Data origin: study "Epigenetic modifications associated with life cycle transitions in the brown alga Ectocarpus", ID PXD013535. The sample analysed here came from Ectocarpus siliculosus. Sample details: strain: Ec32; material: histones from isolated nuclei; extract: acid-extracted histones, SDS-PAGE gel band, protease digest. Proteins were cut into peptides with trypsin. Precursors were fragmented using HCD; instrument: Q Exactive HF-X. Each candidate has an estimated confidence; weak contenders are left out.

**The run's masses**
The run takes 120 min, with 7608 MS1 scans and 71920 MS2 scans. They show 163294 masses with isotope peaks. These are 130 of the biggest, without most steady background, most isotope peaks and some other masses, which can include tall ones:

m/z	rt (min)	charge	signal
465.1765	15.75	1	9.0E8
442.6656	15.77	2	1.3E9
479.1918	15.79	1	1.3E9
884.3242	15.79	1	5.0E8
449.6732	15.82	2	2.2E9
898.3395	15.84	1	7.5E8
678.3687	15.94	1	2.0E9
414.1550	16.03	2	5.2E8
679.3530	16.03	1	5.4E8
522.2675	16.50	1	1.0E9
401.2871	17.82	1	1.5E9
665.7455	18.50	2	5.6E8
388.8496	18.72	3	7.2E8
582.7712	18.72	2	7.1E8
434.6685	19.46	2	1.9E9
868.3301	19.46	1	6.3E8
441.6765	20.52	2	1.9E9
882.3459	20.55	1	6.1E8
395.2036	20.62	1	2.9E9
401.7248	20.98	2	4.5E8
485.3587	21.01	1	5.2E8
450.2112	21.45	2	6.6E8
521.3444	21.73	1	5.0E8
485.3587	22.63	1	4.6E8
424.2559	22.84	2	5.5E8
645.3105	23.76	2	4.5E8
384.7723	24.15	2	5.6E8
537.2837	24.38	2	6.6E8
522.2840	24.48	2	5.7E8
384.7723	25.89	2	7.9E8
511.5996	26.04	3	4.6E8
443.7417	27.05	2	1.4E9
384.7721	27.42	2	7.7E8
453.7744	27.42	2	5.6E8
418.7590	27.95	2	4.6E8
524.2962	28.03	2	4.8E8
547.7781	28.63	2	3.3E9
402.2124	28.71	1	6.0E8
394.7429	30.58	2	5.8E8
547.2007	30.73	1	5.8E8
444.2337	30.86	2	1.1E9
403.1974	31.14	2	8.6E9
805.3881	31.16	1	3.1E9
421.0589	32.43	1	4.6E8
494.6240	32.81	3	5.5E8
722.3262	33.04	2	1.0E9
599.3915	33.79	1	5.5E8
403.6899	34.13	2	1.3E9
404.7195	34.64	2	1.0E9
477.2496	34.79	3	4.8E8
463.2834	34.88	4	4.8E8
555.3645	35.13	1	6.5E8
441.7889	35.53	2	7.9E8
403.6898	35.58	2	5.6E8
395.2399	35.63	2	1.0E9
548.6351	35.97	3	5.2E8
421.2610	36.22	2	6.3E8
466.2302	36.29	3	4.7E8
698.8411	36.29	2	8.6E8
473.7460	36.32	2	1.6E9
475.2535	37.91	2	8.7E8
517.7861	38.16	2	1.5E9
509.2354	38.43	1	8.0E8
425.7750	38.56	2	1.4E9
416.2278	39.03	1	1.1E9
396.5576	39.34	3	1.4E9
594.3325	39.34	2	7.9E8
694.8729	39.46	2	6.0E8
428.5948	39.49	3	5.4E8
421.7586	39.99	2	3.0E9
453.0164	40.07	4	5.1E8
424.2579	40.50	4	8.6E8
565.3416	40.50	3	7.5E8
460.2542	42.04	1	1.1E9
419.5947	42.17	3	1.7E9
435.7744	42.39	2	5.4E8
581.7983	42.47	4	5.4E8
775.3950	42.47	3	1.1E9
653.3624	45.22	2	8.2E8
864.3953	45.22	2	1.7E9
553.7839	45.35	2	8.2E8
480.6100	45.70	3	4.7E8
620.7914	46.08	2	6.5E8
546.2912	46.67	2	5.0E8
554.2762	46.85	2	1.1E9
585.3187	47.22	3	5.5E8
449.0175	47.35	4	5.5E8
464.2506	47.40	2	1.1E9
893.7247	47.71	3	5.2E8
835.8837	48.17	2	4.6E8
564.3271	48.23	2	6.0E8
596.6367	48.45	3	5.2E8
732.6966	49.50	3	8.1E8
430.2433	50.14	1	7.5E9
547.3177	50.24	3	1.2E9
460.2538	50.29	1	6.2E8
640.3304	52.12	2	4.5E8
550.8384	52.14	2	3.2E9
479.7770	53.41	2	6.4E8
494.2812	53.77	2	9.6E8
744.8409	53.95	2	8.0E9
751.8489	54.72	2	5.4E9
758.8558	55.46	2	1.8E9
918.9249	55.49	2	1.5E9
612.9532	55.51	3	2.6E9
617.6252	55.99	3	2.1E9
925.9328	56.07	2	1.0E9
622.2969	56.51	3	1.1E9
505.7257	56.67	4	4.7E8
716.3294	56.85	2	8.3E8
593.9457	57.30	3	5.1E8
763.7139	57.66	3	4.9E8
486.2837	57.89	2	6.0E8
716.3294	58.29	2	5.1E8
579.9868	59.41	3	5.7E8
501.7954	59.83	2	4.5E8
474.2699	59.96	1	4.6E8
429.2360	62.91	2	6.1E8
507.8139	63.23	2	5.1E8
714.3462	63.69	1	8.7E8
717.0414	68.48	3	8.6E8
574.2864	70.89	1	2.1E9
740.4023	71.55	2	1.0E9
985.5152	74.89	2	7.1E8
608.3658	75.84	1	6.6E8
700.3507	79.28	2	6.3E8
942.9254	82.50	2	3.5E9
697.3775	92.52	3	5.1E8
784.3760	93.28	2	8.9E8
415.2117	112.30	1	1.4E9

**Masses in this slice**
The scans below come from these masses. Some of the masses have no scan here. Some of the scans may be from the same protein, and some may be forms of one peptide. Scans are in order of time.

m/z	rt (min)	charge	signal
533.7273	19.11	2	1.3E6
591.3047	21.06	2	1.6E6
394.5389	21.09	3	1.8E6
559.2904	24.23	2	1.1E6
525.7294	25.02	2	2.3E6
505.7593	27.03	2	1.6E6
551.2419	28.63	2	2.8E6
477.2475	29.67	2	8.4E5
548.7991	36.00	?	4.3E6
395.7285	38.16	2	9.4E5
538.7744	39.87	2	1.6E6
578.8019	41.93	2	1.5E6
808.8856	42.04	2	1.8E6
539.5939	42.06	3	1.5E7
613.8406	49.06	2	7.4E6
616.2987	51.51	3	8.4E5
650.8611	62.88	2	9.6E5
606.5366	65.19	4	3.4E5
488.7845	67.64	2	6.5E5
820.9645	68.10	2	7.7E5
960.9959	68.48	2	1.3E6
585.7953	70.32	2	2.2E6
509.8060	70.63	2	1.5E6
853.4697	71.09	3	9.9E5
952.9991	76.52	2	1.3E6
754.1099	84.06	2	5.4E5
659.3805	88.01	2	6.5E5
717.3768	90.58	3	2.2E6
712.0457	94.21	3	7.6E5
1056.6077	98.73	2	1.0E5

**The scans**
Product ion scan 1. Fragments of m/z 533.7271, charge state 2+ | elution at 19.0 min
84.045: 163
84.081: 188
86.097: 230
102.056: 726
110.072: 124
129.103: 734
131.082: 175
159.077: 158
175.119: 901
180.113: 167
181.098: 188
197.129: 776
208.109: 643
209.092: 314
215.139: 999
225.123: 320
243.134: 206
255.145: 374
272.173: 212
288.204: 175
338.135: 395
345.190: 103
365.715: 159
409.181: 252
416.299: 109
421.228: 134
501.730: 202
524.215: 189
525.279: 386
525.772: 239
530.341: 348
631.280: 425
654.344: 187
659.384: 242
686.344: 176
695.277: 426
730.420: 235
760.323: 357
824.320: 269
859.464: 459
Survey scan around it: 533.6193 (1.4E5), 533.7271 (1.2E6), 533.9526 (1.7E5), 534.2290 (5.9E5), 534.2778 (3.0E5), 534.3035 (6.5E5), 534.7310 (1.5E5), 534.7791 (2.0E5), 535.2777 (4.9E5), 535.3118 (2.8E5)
Interpretation: ELEGNDSM[Oxidation]R - near certain, 99%
Fragment ions:
84.045: imm(E-H2O)
86.097: imm(L/I)
102.056: a1
175.119: y1
215.139: a2
225.123: b2-H2O
243.134: b2
345.190: y3-CH4SO
501.730: prec-CH4SO 2+
524.215: y4
631.280: y6-CH4SO
695.277: y6
760.323: y7-CH4SO
824.320: y7

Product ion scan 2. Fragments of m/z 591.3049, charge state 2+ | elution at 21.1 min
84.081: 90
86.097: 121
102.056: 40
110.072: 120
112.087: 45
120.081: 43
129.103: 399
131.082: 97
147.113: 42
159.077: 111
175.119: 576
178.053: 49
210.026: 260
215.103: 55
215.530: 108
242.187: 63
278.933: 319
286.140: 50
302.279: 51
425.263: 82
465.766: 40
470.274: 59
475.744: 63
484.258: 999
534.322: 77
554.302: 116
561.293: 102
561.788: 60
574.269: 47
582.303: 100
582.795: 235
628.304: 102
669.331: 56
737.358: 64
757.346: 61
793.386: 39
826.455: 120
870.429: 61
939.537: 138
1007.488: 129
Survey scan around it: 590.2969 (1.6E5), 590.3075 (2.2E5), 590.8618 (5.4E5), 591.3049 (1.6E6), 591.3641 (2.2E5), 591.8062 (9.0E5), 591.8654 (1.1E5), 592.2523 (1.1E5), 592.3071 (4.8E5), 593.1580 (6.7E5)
Interpretation: VDAARDELHR - near certain, 99%
Fragment ions:
86.097: imm(L/I)
102.056: imm(E)
110.072: imm(H)
112.087: imm(R-NH3)
175.119: y1
215.103: b2
286.140: b3
425.263: y3
475.744: y8-NH3 2+
484.258: y8 2+
554.302: y4
582.303: prec-H2O 2+
582.795: prec-NH3 2+
628.304: b6
669.331: y5
757.346: b7
870.429: b8
1007.488: b9

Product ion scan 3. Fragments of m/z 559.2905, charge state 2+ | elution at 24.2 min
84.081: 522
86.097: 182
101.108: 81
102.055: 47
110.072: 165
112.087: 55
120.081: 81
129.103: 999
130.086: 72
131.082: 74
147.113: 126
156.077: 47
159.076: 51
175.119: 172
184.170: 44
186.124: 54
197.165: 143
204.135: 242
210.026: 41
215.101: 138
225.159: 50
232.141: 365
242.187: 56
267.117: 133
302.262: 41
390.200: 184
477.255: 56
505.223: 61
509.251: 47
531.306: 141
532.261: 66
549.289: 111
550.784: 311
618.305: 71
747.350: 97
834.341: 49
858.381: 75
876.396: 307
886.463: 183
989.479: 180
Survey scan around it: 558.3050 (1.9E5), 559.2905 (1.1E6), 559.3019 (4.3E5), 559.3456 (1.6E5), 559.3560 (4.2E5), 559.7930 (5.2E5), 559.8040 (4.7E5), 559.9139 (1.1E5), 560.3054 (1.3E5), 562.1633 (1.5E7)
Interpretation: KIEELDGEGK - near certain, 99%
Fragment ions:
84.081: imm(K-NH3)
86.097: imm(L/I)
101.108: a1
102.055: imm(E)
129.103: y1-H2O
130.086: y1-NH3
147.113: y1
186.124: y2-H2O
204.135: y2
225.159: b2-NH3
242.187: b2
390.200: y4
505.223: y5
550.784: prec-NH3 2+
618.305: y6
747.350: y7
858.381: y8-H2O
876.396: y8
989.479: y9

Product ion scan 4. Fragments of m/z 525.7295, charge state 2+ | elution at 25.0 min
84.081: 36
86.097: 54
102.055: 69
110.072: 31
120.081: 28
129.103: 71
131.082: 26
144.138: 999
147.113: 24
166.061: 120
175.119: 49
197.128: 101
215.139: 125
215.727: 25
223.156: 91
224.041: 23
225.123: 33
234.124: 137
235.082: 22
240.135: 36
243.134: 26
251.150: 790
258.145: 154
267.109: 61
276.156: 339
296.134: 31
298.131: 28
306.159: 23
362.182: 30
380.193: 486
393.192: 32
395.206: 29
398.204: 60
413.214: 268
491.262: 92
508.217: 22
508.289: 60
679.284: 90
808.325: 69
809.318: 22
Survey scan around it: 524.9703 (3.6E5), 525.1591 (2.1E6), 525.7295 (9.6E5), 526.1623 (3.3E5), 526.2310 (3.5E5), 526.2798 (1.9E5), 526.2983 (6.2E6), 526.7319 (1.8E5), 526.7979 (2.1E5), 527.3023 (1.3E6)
Against scan 1, this peptide measures about 16.00 Da lighter. The peaks in common include that scan's b2 and y1. Shifted by that mass: that scan's y4 to 508.217, y6 to 679.284, y7 to 808.325.
Interpretation: ELEGNDSMR - very likely, 90%
Fragment ions:
86.097: imm(L/I)
102.055: a1
175.119: y1
215.139: a2
225.123: b2-H2O
243.134: b2
306.159: y2
393.192: y3
508.217: y4
679.284: y6
808.325: y7

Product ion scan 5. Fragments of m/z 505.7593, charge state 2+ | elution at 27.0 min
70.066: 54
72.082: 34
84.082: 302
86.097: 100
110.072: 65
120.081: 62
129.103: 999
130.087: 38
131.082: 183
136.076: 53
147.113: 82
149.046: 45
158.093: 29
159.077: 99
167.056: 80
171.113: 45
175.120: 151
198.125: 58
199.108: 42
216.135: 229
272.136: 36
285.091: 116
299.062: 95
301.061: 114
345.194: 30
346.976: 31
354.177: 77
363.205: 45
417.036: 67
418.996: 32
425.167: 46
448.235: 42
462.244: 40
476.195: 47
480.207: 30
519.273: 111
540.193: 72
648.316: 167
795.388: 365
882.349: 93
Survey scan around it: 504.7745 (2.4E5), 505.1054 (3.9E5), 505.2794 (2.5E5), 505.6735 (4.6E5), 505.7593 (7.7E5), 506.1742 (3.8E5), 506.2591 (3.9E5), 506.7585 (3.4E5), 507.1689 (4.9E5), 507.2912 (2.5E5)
Interpretation: SKFEALC[Carbamidomethyl]R - near certain, 98%
Fragment ions:
84.082: imm(K-NH3)
86.097: imm(L/I)
120.081: imm(F)
158.093: y1-NH3
175.120: y1
198.125: b2-H2O
199.108: b2-NH3
216.135: b2
345.194: b3-H2O
363.205: b3
448.235: y3
462.244: y7 2+
519.273: y4
648.316: y5
795.388: y6

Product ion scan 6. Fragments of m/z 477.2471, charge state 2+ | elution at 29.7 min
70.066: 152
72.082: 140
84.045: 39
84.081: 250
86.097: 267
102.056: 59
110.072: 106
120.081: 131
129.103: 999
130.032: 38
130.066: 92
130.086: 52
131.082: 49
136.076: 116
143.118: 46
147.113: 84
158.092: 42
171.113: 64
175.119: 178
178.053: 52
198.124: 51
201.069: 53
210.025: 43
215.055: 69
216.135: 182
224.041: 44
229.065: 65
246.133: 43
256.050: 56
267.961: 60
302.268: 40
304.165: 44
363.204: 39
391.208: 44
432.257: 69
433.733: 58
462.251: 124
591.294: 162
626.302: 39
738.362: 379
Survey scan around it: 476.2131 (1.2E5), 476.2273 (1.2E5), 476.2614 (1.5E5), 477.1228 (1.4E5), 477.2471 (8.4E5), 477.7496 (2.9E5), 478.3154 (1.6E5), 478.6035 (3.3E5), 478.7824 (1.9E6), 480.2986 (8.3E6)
Relative to scan 5, the neutral mass is about 57.02 Da lighter. The peaks in common include scan 5's b2, b3 and y1. Moved by the same mass, divided by the ion's charge: that scan's y4 to 462.251, y5 to 591.294, y6 to 738.362, y7 2+ to 433.733.
Interpretation: SKFEALCR - near certain, 99%
Fragment ions:
84.045: imm(E-H2O)
84.081: imm(K-NH3)
86.097: imm(L/I)
102.056: imm(E)
120.081: imm(F)
158.092: y1-NH3
175.119: y1
198.124: b2-H2O
216.135: b2
363.204: b3
433.733: y7 2+
462.251: y4
591.294: y5
738.362: y6

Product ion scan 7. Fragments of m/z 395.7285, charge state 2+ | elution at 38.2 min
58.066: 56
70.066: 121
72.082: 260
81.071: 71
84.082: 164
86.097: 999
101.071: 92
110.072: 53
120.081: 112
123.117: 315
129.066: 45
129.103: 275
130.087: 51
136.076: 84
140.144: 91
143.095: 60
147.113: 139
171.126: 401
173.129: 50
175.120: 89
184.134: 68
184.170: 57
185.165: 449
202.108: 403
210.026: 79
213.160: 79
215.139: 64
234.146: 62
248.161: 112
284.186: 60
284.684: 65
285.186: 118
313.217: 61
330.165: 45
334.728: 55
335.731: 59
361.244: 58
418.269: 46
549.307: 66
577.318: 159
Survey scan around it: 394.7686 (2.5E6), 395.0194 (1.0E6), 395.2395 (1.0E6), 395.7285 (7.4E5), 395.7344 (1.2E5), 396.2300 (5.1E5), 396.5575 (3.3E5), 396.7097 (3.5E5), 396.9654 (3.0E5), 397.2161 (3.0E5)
Interpretation: GAIMALSK - near certain, 98%
Fragment ions:
84.082: imm(K-NH3)
86.097: imm(L/I)
101.071: a2
129.066: b2
129.103: y1-H2O
130.087: y1-NH3
147.113: y1
234.146: y2
418.269: y4
549.307: y5

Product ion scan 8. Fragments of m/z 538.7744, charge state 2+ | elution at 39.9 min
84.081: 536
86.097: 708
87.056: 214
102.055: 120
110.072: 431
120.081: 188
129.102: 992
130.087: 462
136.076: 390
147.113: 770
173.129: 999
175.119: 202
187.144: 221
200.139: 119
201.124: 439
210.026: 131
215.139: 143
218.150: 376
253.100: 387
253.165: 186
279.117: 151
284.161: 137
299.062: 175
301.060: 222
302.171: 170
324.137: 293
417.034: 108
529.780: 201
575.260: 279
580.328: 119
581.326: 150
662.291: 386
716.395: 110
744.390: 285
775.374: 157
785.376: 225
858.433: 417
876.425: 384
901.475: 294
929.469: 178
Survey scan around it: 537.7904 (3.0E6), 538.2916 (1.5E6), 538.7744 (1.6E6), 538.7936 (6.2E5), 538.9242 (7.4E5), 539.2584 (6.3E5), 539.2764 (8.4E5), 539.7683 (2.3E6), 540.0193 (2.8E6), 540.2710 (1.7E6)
Interpretation: SITLSPC[Propionamide]ER - likely, 70%; or anything else - long shot, 30%
Fragment ions:
86.097: imm(L/I)
102.055: imm(E)
173.129: a2
175.119: y1
201.124: b2
284.161: b3-H2O
302.171: b3
575.260: y4
581.326: b6-H2O
662.291: y5
775.374: y6
876.425: y7

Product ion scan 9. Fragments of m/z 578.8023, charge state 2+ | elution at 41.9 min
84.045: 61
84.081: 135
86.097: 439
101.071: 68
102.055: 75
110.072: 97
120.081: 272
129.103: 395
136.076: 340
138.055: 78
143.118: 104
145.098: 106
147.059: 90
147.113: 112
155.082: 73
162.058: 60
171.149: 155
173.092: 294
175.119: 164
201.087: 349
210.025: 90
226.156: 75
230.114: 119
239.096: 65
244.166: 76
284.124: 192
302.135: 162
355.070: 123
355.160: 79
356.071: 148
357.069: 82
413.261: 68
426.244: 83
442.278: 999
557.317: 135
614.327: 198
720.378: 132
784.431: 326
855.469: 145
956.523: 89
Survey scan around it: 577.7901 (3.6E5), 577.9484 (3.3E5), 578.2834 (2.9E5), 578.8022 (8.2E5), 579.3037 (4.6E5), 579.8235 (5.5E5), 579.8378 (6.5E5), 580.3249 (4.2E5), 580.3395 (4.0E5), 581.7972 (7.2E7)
Interpretation: AETAGLGDPGLR - near certain, 99%
Fragment ions:
84.045: imm(E-H2O)
86.097: imm(L/I)
102.055: imm(E)
155.082: int(PG)
173.092: a2
175.119: y1
201.087: b2
230.114: int(TAG)
284.124: b3-H2O
302.135: b3
355.160: b4-H2O
442.278: y4
614.327: y6
784.431: y8
855.469: y9
956.523: y10

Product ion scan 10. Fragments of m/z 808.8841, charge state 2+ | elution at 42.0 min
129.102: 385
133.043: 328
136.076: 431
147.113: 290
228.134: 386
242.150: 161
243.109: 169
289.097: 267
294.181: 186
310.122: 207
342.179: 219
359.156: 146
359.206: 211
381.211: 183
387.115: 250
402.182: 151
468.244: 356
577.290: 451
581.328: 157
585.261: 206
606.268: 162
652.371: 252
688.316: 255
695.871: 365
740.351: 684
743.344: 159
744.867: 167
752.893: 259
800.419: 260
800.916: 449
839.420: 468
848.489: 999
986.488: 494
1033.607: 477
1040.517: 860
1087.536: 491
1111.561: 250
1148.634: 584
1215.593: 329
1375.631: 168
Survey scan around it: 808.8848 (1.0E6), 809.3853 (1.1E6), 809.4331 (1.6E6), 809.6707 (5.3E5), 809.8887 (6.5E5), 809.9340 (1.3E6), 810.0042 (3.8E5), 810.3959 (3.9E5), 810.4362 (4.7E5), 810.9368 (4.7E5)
Interpretation: SSTTEAPSLGWDTHK - very likely, 90%
Fragment ions:
129.102: y1-H2O
147.113: y1
359.156: b4-H2O
743.344: y6
839.420: y7-NH3
1040.517: y9
1111.561: y10

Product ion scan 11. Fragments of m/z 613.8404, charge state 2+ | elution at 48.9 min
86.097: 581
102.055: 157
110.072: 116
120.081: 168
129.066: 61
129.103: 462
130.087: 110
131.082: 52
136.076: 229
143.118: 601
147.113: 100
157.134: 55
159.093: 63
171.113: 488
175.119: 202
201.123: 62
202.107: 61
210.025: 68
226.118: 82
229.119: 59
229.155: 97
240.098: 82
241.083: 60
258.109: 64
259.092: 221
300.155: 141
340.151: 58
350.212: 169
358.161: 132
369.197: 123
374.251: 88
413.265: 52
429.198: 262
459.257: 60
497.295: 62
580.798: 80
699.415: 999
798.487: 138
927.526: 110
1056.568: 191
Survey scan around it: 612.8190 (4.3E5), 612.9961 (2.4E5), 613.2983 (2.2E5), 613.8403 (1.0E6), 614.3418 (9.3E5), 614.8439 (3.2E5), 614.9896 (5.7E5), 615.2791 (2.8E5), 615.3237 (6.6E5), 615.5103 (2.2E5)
Interpretation: AVEEVPQSLVR - near certain, 99%
Fragment ions:
86.097: imm(L/I)
102.055: imm(E)
143.118: a2
171.113: b2
175.119: y1
201.123: int(SL)
226.118: int(PQ)
229.119: int(VE)
241.083: int(EE-H2O)
259.092: int(EE)
300.155: b3
340.151: int(VEE-H2O)
350.212: y6 2+
358.161: int(VEE)
429.198: b4
699.415: y6
798.487: y7
927.526: y8
1056.568: y9

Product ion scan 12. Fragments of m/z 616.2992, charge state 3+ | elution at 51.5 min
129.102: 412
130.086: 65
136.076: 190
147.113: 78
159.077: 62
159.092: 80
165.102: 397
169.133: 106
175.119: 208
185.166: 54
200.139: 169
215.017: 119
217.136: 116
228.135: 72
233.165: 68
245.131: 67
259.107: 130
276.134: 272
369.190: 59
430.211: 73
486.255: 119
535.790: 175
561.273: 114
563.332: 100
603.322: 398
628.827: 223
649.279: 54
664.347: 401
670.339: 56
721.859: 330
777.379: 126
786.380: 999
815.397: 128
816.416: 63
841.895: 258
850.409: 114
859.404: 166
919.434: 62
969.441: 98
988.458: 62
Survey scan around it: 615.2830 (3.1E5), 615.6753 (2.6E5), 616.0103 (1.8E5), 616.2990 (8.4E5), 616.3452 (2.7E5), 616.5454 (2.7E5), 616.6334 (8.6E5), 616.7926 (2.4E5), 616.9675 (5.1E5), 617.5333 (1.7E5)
Interpretation: FQEDAWVRPN[Deamidated]GGGGISR - near certain, 98%
Fragment ions:
159.092: imm(W)
175.119: y1
228.135: int(GGI)
259.107: b2-NH3
276.134: b2
369.190: int(RPN[Deamidated])
486.255: y10 2+
535.790: y11 2+
603.322: y7
628.827: y12 2+
664.347: y13 2+
721.859: y14 2+
777.379: y15-H2O 2+
786.380: y15 2+
815.397: y9
841.895: y16-NH3 2+
850.409: y16 2+

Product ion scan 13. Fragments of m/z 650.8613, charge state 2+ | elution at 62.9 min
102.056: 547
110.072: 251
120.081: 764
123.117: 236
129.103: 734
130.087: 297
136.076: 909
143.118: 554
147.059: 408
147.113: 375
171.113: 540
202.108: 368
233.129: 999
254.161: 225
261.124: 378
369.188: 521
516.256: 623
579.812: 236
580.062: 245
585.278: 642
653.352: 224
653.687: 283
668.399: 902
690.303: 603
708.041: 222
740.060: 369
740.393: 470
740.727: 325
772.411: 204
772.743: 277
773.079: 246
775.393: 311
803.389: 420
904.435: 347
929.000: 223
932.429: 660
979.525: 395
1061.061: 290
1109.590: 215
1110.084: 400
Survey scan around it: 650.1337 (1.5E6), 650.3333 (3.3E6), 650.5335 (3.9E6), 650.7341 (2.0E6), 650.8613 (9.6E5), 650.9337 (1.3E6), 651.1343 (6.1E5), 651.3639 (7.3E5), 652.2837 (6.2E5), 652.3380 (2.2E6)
Interpretation: AVLDAYPPIVDK - very likely, 90%
Fragment ions:
129.103: y1-H2O
130.087: y1-NH3
136.076: imm(Y)
143.118: a2
147.113: y1
171.113: b2
668.399: y6

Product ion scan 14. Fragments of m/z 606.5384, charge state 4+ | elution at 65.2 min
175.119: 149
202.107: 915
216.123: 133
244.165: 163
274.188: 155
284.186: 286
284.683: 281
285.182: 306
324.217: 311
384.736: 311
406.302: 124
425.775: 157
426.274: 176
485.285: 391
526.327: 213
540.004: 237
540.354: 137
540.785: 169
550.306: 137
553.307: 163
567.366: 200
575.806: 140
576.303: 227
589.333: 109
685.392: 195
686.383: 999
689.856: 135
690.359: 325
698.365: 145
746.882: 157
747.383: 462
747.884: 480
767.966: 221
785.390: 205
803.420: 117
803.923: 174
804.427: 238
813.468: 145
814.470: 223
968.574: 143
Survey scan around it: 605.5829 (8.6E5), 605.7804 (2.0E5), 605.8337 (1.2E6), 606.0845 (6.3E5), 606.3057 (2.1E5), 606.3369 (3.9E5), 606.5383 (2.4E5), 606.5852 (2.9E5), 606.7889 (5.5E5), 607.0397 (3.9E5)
Interpretation: GM[Oxidation]AEGERVPFFAC[Carbamidomethyl]GLSSVMHPK - toss-up, 60%; or anything else - toss-up, 40%
Fragment ions:
244.165: y2
698.365: y6
785.390: y7

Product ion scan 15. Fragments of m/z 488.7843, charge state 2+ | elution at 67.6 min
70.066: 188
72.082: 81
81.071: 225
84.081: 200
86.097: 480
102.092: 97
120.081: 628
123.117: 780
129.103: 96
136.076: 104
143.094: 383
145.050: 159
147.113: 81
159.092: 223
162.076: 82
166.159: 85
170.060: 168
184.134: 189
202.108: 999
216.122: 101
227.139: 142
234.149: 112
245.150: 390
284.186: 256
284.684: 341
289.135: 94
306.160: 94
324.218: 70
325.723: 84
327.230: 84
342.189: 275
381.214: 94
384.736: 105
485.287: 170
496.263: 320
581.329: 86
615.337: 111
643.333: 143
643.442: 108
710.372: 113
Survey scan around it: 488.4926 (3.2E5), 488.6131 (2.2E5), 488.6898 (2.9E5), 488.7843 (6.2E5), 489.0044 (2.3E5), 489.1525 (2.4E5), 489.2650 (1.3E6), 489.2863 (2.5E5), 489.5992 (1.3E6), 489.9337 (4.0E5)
Interpretation: WFALVGGVK - toss-up, 60%; or anything else - toss-up, 40%
Fragment ions:
72.082: imm(V)
84.081: imm(K-NH3)
86.097: imm(L/I)
120.081: imm(F)
129.103: y1-H2O
147.113: y1
159.092: imm(W)
306.160: a2
Likely co-fragmented peptide: RANPGFLESLFSK (3+), giving b3 342.189, y3 381.214, b5 496.263, y5 581.329, b6 643.333, y6 710.372

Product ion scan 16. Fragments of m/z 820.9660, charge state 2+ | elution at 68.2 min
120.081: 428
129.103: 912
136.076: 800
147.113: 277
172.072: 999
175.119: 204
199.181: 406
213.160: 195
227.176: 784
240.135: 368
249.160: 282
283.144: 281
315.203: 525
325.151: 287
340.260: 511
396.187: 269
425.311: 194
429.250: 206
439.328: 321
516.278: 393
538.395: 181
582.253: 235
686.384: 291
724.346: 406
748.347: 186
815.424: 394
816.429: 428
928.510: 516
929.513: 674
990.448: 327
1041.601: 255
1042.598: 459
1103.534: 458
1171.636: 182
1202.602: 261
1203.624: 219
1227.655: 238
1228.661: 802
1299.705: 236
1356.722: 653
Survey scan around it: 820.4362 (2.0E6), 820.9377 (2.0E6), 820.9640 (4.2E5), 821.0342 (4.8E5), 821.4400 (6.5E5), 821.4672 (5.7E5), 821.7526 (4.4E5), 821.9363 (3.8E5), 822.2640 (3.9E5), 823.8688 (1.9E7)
Interpretation: IIIVVINQSDGVDAGK - very likely, 90%
Fragment ions:
129.103: y1-H2O
147.113: y1
199.181: a2
227.176: b2
340.260: b3
425.311: int(IIVV)
439.328: b4
538.395: b5
748.347: y8
990.448: y10
1103.534: y11
1202.602: y12
Likely co-fragmented peptide: GNIGAGEIIEAVSNPAK (2+), giving b2 172.072, y3 315.203, y5 516.278, y7 686.384, y8 815.424, y9 928.510, y10 1041.601, y12 1227.655

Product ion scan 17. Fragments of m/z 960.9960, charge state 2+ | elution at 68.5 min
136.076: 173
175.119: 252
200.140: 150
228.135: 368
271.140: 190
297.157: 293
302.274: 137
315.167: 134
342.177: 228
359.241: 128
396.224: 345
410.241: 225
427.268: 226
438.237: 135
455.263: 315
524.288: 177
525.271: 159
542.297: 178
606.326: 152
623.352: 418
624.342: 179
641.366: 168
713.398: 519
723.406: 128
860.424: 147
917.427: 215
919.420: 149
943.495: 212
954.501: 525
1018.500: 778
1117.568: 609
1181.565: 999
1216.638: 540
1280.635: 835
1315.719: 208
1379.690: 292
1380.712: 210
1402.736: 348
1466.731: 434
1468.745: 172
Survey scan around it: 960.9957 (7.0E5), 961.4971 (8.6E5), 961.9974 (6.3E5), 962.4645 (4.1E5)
Interpretation: AGVNLSVVYGTM[Oxidation]PQEALR - near certain, 99%
Fragment ions:
136.076: imm(Y)
175.119: y1
200.140: a3
228.135: b3
271.140: int(GVN)
297.157: int(NLS-H2O)
315.167: int(NLS)
342.177: b4
359.241: y3
427.268: a5
438.237: b5-NH3
455.263: b5
524.288: b6-H2O
525.271: b6-NH3
542.297: b6
623.352: b7-H2O
624.342: b7-NH3
641.366: b7
713.398: y6
723.406: b8-NH3
860.424: y7
943.495: b10-NH3
954.501: y9-CH4SO
1018.500: y9
1117.568: y10-CH4SO
1181.565: y10
1216.638: y11-CH4SO
1280.635: y11
1379.690: y12
1402.736: y13-CH4SO
1466.731: y13

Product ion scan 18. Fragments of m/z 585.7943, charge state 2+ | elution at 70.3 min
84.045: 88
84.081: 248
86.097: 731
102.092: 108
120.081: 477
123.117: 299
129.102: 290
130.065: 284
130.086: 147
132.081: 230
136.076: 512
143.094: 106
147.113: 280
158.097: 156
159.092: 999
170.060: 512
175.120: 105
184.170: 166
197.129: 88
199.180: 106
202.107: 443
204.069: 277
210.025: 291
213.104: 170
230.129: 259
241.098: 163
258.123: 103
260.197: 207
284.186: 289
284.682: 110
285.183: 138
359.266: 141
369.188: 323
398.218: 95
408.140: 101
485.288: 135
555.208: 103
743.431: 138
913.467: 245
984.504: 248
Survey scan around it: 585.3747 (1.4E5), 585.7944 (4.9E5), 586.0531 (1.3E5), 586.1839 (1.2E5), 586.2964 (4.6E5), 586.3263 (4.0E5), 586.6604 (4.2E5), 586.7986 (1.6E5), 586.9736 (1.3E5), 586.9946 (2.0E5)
Interpretation: WADEYFVIK - near certain, 99%
Fragment ions:
84.045: imm(E-H2O)
84.081: imm(K-NH3)
86.097: imm(L/I)
120.081: imm(F)
129.102: y1-H2O
130.086: y1-NH3
136.076: imm(Y)
147.113: y1
159.092: imm(W)
230.129: a2
258.123: b2
260.197: y2
359.266: y3
408.140: int(DEY)
555.208: int(DEYF)
913.467: y7
984.504: y8

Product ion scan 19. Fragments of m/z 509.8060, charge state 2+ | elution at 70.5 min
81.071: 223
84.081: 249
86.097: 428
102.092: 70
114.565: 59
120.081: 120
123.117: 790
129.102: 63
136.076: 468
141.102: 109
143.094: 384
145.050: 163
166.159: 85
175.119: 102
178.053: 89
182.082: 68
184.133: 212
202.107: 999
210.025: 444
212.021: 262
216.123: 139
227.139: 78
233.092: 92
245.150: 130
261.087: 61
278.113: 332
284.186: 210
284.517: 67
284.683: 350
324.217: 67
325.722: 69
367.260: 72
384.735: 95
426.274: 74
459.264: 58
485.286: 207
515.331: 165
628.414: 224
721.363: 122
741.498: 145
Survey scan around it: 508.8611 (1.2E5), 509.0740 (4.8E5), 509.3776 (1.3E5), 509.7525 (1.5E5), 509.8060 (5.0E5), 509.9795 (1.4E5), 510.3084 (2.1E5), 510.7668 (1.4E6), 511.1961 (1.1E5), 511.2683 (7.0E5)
Interpretation: YNILQLVR - near certain, 99%
Fragment ions:
86.097: imm(L/I)
136.076: imm(Y)
175.119: y1
261.087: b2-NH3
278.113: b2
515.331: y4
628.414: y5
741.498: y6

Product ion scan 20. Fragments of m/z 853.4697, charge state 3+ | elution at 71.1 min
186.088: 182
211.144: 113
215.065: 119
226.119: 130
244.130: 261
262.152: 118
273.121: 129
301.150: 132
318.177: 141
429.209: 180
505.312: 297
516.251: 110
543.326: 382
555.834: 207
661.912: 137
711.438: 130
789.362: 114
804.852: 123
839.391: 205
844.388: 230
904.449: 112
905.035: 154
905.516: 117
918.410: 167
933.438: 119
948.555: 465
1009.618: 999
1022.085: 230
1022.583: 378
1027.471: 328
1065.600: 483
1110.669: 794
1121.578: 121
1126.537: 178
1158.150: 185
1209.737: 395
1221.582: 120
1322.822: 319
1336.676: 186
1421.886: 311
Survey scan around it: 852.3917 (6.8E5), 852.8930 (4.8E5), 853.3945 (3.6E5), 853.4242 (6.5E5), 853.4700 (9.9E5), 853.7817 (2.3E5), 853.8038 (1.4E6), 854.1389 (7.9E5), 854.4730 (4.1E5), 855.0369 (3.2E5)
Interpretation: SGVGQSFSSNSVVLVTPQLKPLGTR - near certain, 99%
Fragment ions:
186.088: int(GQ)
211.144: int(PL)
226.119: b3-H2O
244.130: b3
273.121: int(GQS)
301.150: b4
429.209: b5
505.312: y9 2+
516.251: b6
543.326: y5
555.834: y10 2+
661.912: y12 2+
711.438: y13 2+
905.035: y17 2+
948.555: y18 2+
1009.618: y9
1022.085: y19 2+
1022.583: y19 2+ 13C
1065.600: y20 2+
1110.669: y10
1158.150: y22 2+
1209.737: y11
1322.822: y12
1421.886: y13

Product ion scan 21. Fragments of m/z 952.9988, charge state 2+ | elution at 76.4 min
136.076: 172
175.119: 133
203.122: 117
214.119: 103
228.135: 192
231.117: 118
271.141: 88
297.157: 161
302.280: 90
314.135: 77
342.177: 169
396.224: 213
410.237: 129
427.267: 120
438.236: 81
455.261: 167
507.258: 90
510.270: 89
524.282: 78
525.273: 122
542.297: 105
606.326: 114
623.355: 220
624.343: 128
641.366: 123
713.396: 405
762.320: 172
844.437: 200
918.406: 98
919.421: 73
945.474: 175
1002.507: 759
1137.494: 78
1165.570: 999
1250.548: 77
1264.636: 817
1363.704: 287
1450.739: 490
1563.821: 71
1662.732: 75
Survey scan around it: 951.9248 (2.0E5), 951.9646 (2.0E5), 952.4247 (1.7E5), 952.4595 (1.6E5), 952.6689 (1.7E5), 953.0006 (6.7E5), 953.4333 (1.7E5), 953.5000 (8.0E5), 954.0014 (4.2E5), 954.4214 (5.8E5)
Against scan 17, this peptide measures about 15.99 Da lighter. Recurring here: scan 17's b3, b4, b5, b6, b7, y1 and y6. Shifted by that mass: that scan's y7 to 844.437, y9 to 1002.507, y10 to 1165.570, y11 to 1264.636, y12 to 1363.704.
Interpretation: AGVNLSVVYGTMPQEALR - near certain, 99%
Fragment ions:
136.076: imm(Y)
175.119: y1
214.119: int(VN)
228.135: b3
271.141: int(GVN)
342.177: b4
427.267: a5
438.236: b5-NH3
455.261: b5
524.282: b6-H2O
525.273: b6-NH3
542.297: b6
623.355: b7-H2O
641.366: b7
713.396: y6
844.437: y7
1002.507: y9
1165.570: y10
1264.636: y11
1363.704: y12
1450.739: y13
1563.821: y14

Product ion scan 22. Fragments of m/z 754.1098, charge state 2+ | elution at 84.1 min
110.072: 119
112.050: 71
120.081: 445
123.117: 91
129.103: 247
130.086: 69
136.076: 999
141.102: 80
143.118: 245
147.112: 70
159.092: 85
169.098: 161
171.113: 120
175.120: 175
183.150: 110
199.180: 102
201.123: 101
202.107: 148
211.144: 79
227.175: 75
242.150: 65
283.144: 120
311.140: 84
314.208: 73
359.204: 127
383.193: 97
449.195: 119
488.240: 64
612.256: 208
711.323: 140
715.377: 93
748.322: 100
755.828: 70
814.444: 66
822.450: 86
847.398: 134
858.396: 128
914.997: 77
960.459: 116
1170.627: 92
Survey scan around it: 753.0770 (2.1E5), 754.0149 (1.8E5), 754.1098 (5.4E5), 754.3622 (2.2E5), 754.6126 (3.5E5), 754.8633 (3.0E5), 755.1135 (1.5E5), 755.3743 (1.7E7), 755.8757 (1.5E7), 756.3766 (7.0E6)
Interpretation: no peptide assigned

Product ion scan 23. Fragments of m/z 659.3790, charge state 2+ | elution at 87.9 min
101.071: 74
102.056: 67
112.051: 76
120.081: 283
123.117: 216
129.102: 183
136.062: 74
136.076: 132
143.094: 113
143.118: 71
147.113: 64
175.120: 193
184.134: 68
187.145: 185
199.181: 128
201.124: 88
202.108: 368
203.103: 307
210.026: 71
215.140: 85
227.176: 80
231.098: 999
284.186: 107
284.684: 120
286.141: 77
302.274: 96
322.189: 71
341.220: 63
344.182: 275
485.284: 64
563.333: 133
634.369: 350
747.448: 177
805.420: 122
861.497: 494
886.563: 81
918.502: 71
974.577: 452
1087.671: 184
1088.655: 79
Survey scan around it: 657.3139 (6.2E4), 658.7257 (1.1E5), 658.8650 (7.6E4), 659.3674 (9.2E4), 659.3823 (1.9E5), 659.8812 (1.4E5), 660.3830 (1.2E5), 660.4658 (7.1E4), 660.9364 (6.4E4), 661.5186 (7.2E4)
Interpretation: TEILNLAQIFR - near certain, 99%
Fragment ions:
101.071: imm(Q)
102.056: imm(E)
120.081: imm(F)
175.120: y1
199.181: int(IL-CO)
203.103: a2
227.176: int(IL)
231.098: b2
322.189: y2
341.220: int(ILN)
344.182: b3
563.333: y4
634.369: y5
747.448: y6
861.497: y7
974.577: y8
1087.671: y9

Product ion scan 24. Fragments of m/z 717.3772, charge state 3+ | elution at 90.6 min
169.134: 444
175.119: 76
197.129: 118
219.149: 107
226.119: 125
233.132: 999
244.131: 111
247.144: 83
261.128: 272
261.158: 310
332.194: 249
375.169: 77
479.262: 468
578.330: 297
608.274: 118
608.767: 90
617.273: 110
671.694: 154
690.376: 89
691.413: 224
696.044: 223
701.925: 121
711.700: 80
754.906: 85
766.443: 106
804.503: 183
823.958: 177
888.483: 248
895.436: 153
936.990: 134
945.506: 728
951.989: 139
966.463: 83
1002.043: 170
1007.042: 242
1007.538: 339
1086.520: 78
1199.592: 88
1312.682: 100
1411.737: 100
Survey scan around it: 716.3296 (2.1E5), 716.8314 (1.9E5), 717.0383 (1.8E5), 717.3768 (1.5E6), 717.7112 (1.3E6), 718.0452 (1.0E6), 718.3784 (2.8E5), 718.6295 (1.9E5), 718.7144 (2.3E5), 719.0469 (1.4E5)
Interpretation: M[Oxidation]LNEDELRESILLVFANK - near certain, 99%
Fragment ions:
197.129: b2-CH4SO
219.149: int(VF-CO)
233.132: a2
244.131: y2-NH3
247.144: int(VF)
261.128: b2
261.158: y2
332.194: y3
375.169: b3
479.262: y4
578.330: y5
608.274: b10-H2O 2+
608.767: b10-NH3 2+
617.273: b10 2+
691.413: y6
696.044: prec-CH4SO 3+
701.925: y12 2+
711.700: prec-NH3 3+
766.443: y13 2+
804.503: y7
823.958: y14 2+
888.483: y15 2+
1002.043: y17 2+

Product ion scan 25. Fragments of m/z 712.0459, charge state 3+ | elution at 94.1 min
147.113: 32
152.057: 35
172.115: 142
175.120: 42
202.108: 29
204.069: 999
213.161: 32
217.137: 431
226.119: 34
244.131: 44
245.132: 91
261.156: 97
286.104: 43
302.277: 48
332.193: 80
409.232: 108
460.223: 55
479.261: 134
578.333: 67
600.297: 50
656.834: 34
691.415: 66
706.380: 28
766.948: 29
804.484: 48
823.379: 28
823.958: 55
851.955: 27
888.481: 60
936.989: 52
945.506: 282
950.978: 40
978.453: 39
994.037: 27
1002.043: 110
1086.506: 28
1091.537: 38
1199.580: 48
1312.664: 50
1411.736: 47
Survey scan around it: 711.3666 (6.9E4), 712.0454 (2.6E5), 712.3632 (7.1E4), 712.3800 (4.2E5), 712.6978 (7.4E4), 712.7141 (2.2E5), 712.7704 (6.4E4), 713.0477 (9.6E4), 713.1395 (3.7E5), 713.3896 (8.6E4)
Compared with scan 24, this peptide measures about 15.99 Da lighter. The peaks in common include that scan's y2, y3, y4, y5, y6, y14 2+, y15 2+ and y17 2+. Shifted by that mass: that scan's b2 to 245.132.
Interpretation: MLNEDELRESILLVFANK - near certain, 99%
Fragment ions:
147.113: y1
213.161: int(LV)
217.137: a2
244.131: y2-NH3
245.132: b2
261.156: y2
332.193: y3
479.261: y4
578.333: y5
691.415: y6
823.958: y14 2+
888.481: y15 2+
936.989: y16-NH3 2+
945.506: y16 2+
1002.043: y17 2+

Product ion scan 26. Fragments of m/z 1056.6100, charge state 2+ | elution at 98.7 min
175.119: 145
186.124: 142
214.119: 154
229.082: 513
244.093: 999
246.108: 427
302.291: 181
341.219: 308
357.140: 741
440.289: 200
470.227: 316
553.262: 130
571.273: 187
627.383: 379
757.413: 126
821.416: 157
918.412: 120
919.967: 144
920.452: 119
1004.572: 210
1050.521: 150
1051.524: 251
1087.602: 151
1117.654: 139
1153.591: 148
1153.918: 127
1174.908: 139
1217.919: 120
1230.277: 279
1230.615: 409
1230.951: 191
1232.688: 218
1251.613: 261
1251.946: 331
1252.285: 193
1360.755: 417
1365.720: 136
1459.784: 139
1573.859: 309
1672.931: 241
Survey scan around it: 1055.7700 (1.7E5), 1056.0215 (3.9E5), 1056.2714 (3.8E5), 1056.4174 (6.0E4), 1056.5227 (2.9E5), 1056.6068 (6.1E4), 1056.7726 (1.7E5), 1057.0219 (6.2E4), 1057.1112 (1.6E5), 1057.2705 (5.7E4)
Interpretation: LINVVNVQDITYLPLIER - near certain, 99%
Fragment ions:
175.119: y1
341.219: b3
440.289: b4
627.383: y5
1004.572: y8
1117.654: y9
1232.688: y10
1360.755: y11
1573.859: y13
1672.931: y14

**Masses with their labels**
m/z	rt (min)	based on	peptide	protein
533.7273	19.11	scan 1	ELEGNDSM[Oxidation]R	CPX1
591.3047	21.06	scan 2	VDAARDELHR	Arf1
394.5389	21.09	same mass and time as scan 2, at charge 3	VDAARDELHR	Arf1
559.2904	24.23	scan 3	KIEELDGEGK	CPX1
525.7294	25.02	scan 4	ELEGNDSMR	CPX1
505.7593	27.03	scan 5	SKFEALC[Carbamidomethyl]R	CPX1
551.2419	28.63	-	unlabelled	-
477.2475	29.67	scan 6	SKFEALCR	CPX1
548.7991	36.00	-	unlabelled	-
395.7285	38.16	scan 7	GAIMALSK	GLURS
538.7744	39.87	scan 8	SITLSPC[Propionamide]ER (uncertain)	ilvH, if the peptide is right
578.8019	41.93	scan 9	AETAGLGDPGLR	GLURS
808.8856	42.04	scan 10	SSTTEAPSLGWDTHK	CPX1
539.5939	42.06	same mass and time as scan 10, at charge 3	SSTTEAPSLGWDTHK	CPX1
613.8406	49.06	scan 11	AVEEVPQSLVR	CPX1
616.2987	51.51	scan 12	FQEDAWVRPN[Deamidated]GGGGISR	CPX1
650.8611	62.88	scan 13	AVLDAYPPIVDK	CPX1
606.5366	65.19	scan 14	GM[Oxidation]AEGERVPFFAC[Carbamidomethyl]GLSSVMHPK (uncertain)	CPX1, if the peptide is right
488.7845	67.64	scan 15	WFALVGGVK (uncertain)	GLURS, if the peptide is right
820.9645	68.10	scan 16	IIIVVINQSDGVDAGK	ilvH
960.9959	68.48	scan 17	AGVNLSVVYGTM[Oxidation]PQEALR	CPX1
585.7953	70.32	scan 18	WADEYFVIK	CPX1
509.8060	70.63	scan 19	YNILQLVR	ilvH
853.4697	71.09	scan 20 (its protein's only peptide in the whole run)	SGVGQSFSSNSVVLVTPQLKPLGTR	rpl14 (rests on one peptide)
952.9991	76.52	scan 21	AGVNLSVVYGTMPQEALR	CPX1
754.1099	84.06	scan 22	unlabelled	-
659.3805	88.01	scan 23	TEILNLAQIFR	ilvH
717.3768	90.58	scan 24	M[Oxidation]LNEDELRESILLVFANK	Arf1
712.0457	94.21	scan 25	MLNEDELRESILLVFANK	Arf1
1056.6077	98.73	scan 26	LINVVNVQDITYLPLIER	ilvH

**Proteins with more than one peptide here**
- Scans 1, 3, 4, 5, 6, 10, 11, 12, 13, 17, 18 and 21: 9 peptides of coproporphyrinogen oxidase (CPX1, D7FL60). These scans cover residues 47-89, 98-124, 135-152, 249-257 and 291-302 of its 352 residues. Scan 14 may belong here too.
- Scans 2, 24 and 25: 2 peptides of ADP-ribosylation factor (Arf1, D7FGX4). These scans cover residues 100-127 of its 181 residues.
- Scans 7 and 9: 2 peptides of glutamate--tRNA ligase (GLURS, D7FN57). These scans cover residues 301-308 and 801-812 of its 864 residues. Scan 15 may belong here too.
- Scans 16, 19, 23 and 26: 4 peptides of Acetolactate synthase small subunit (ilvH, D1J7C0). These scans cover residues 46-61, 70-87, 102-112 and 144-151 of its 194 residues. Scan 8 may belong here too.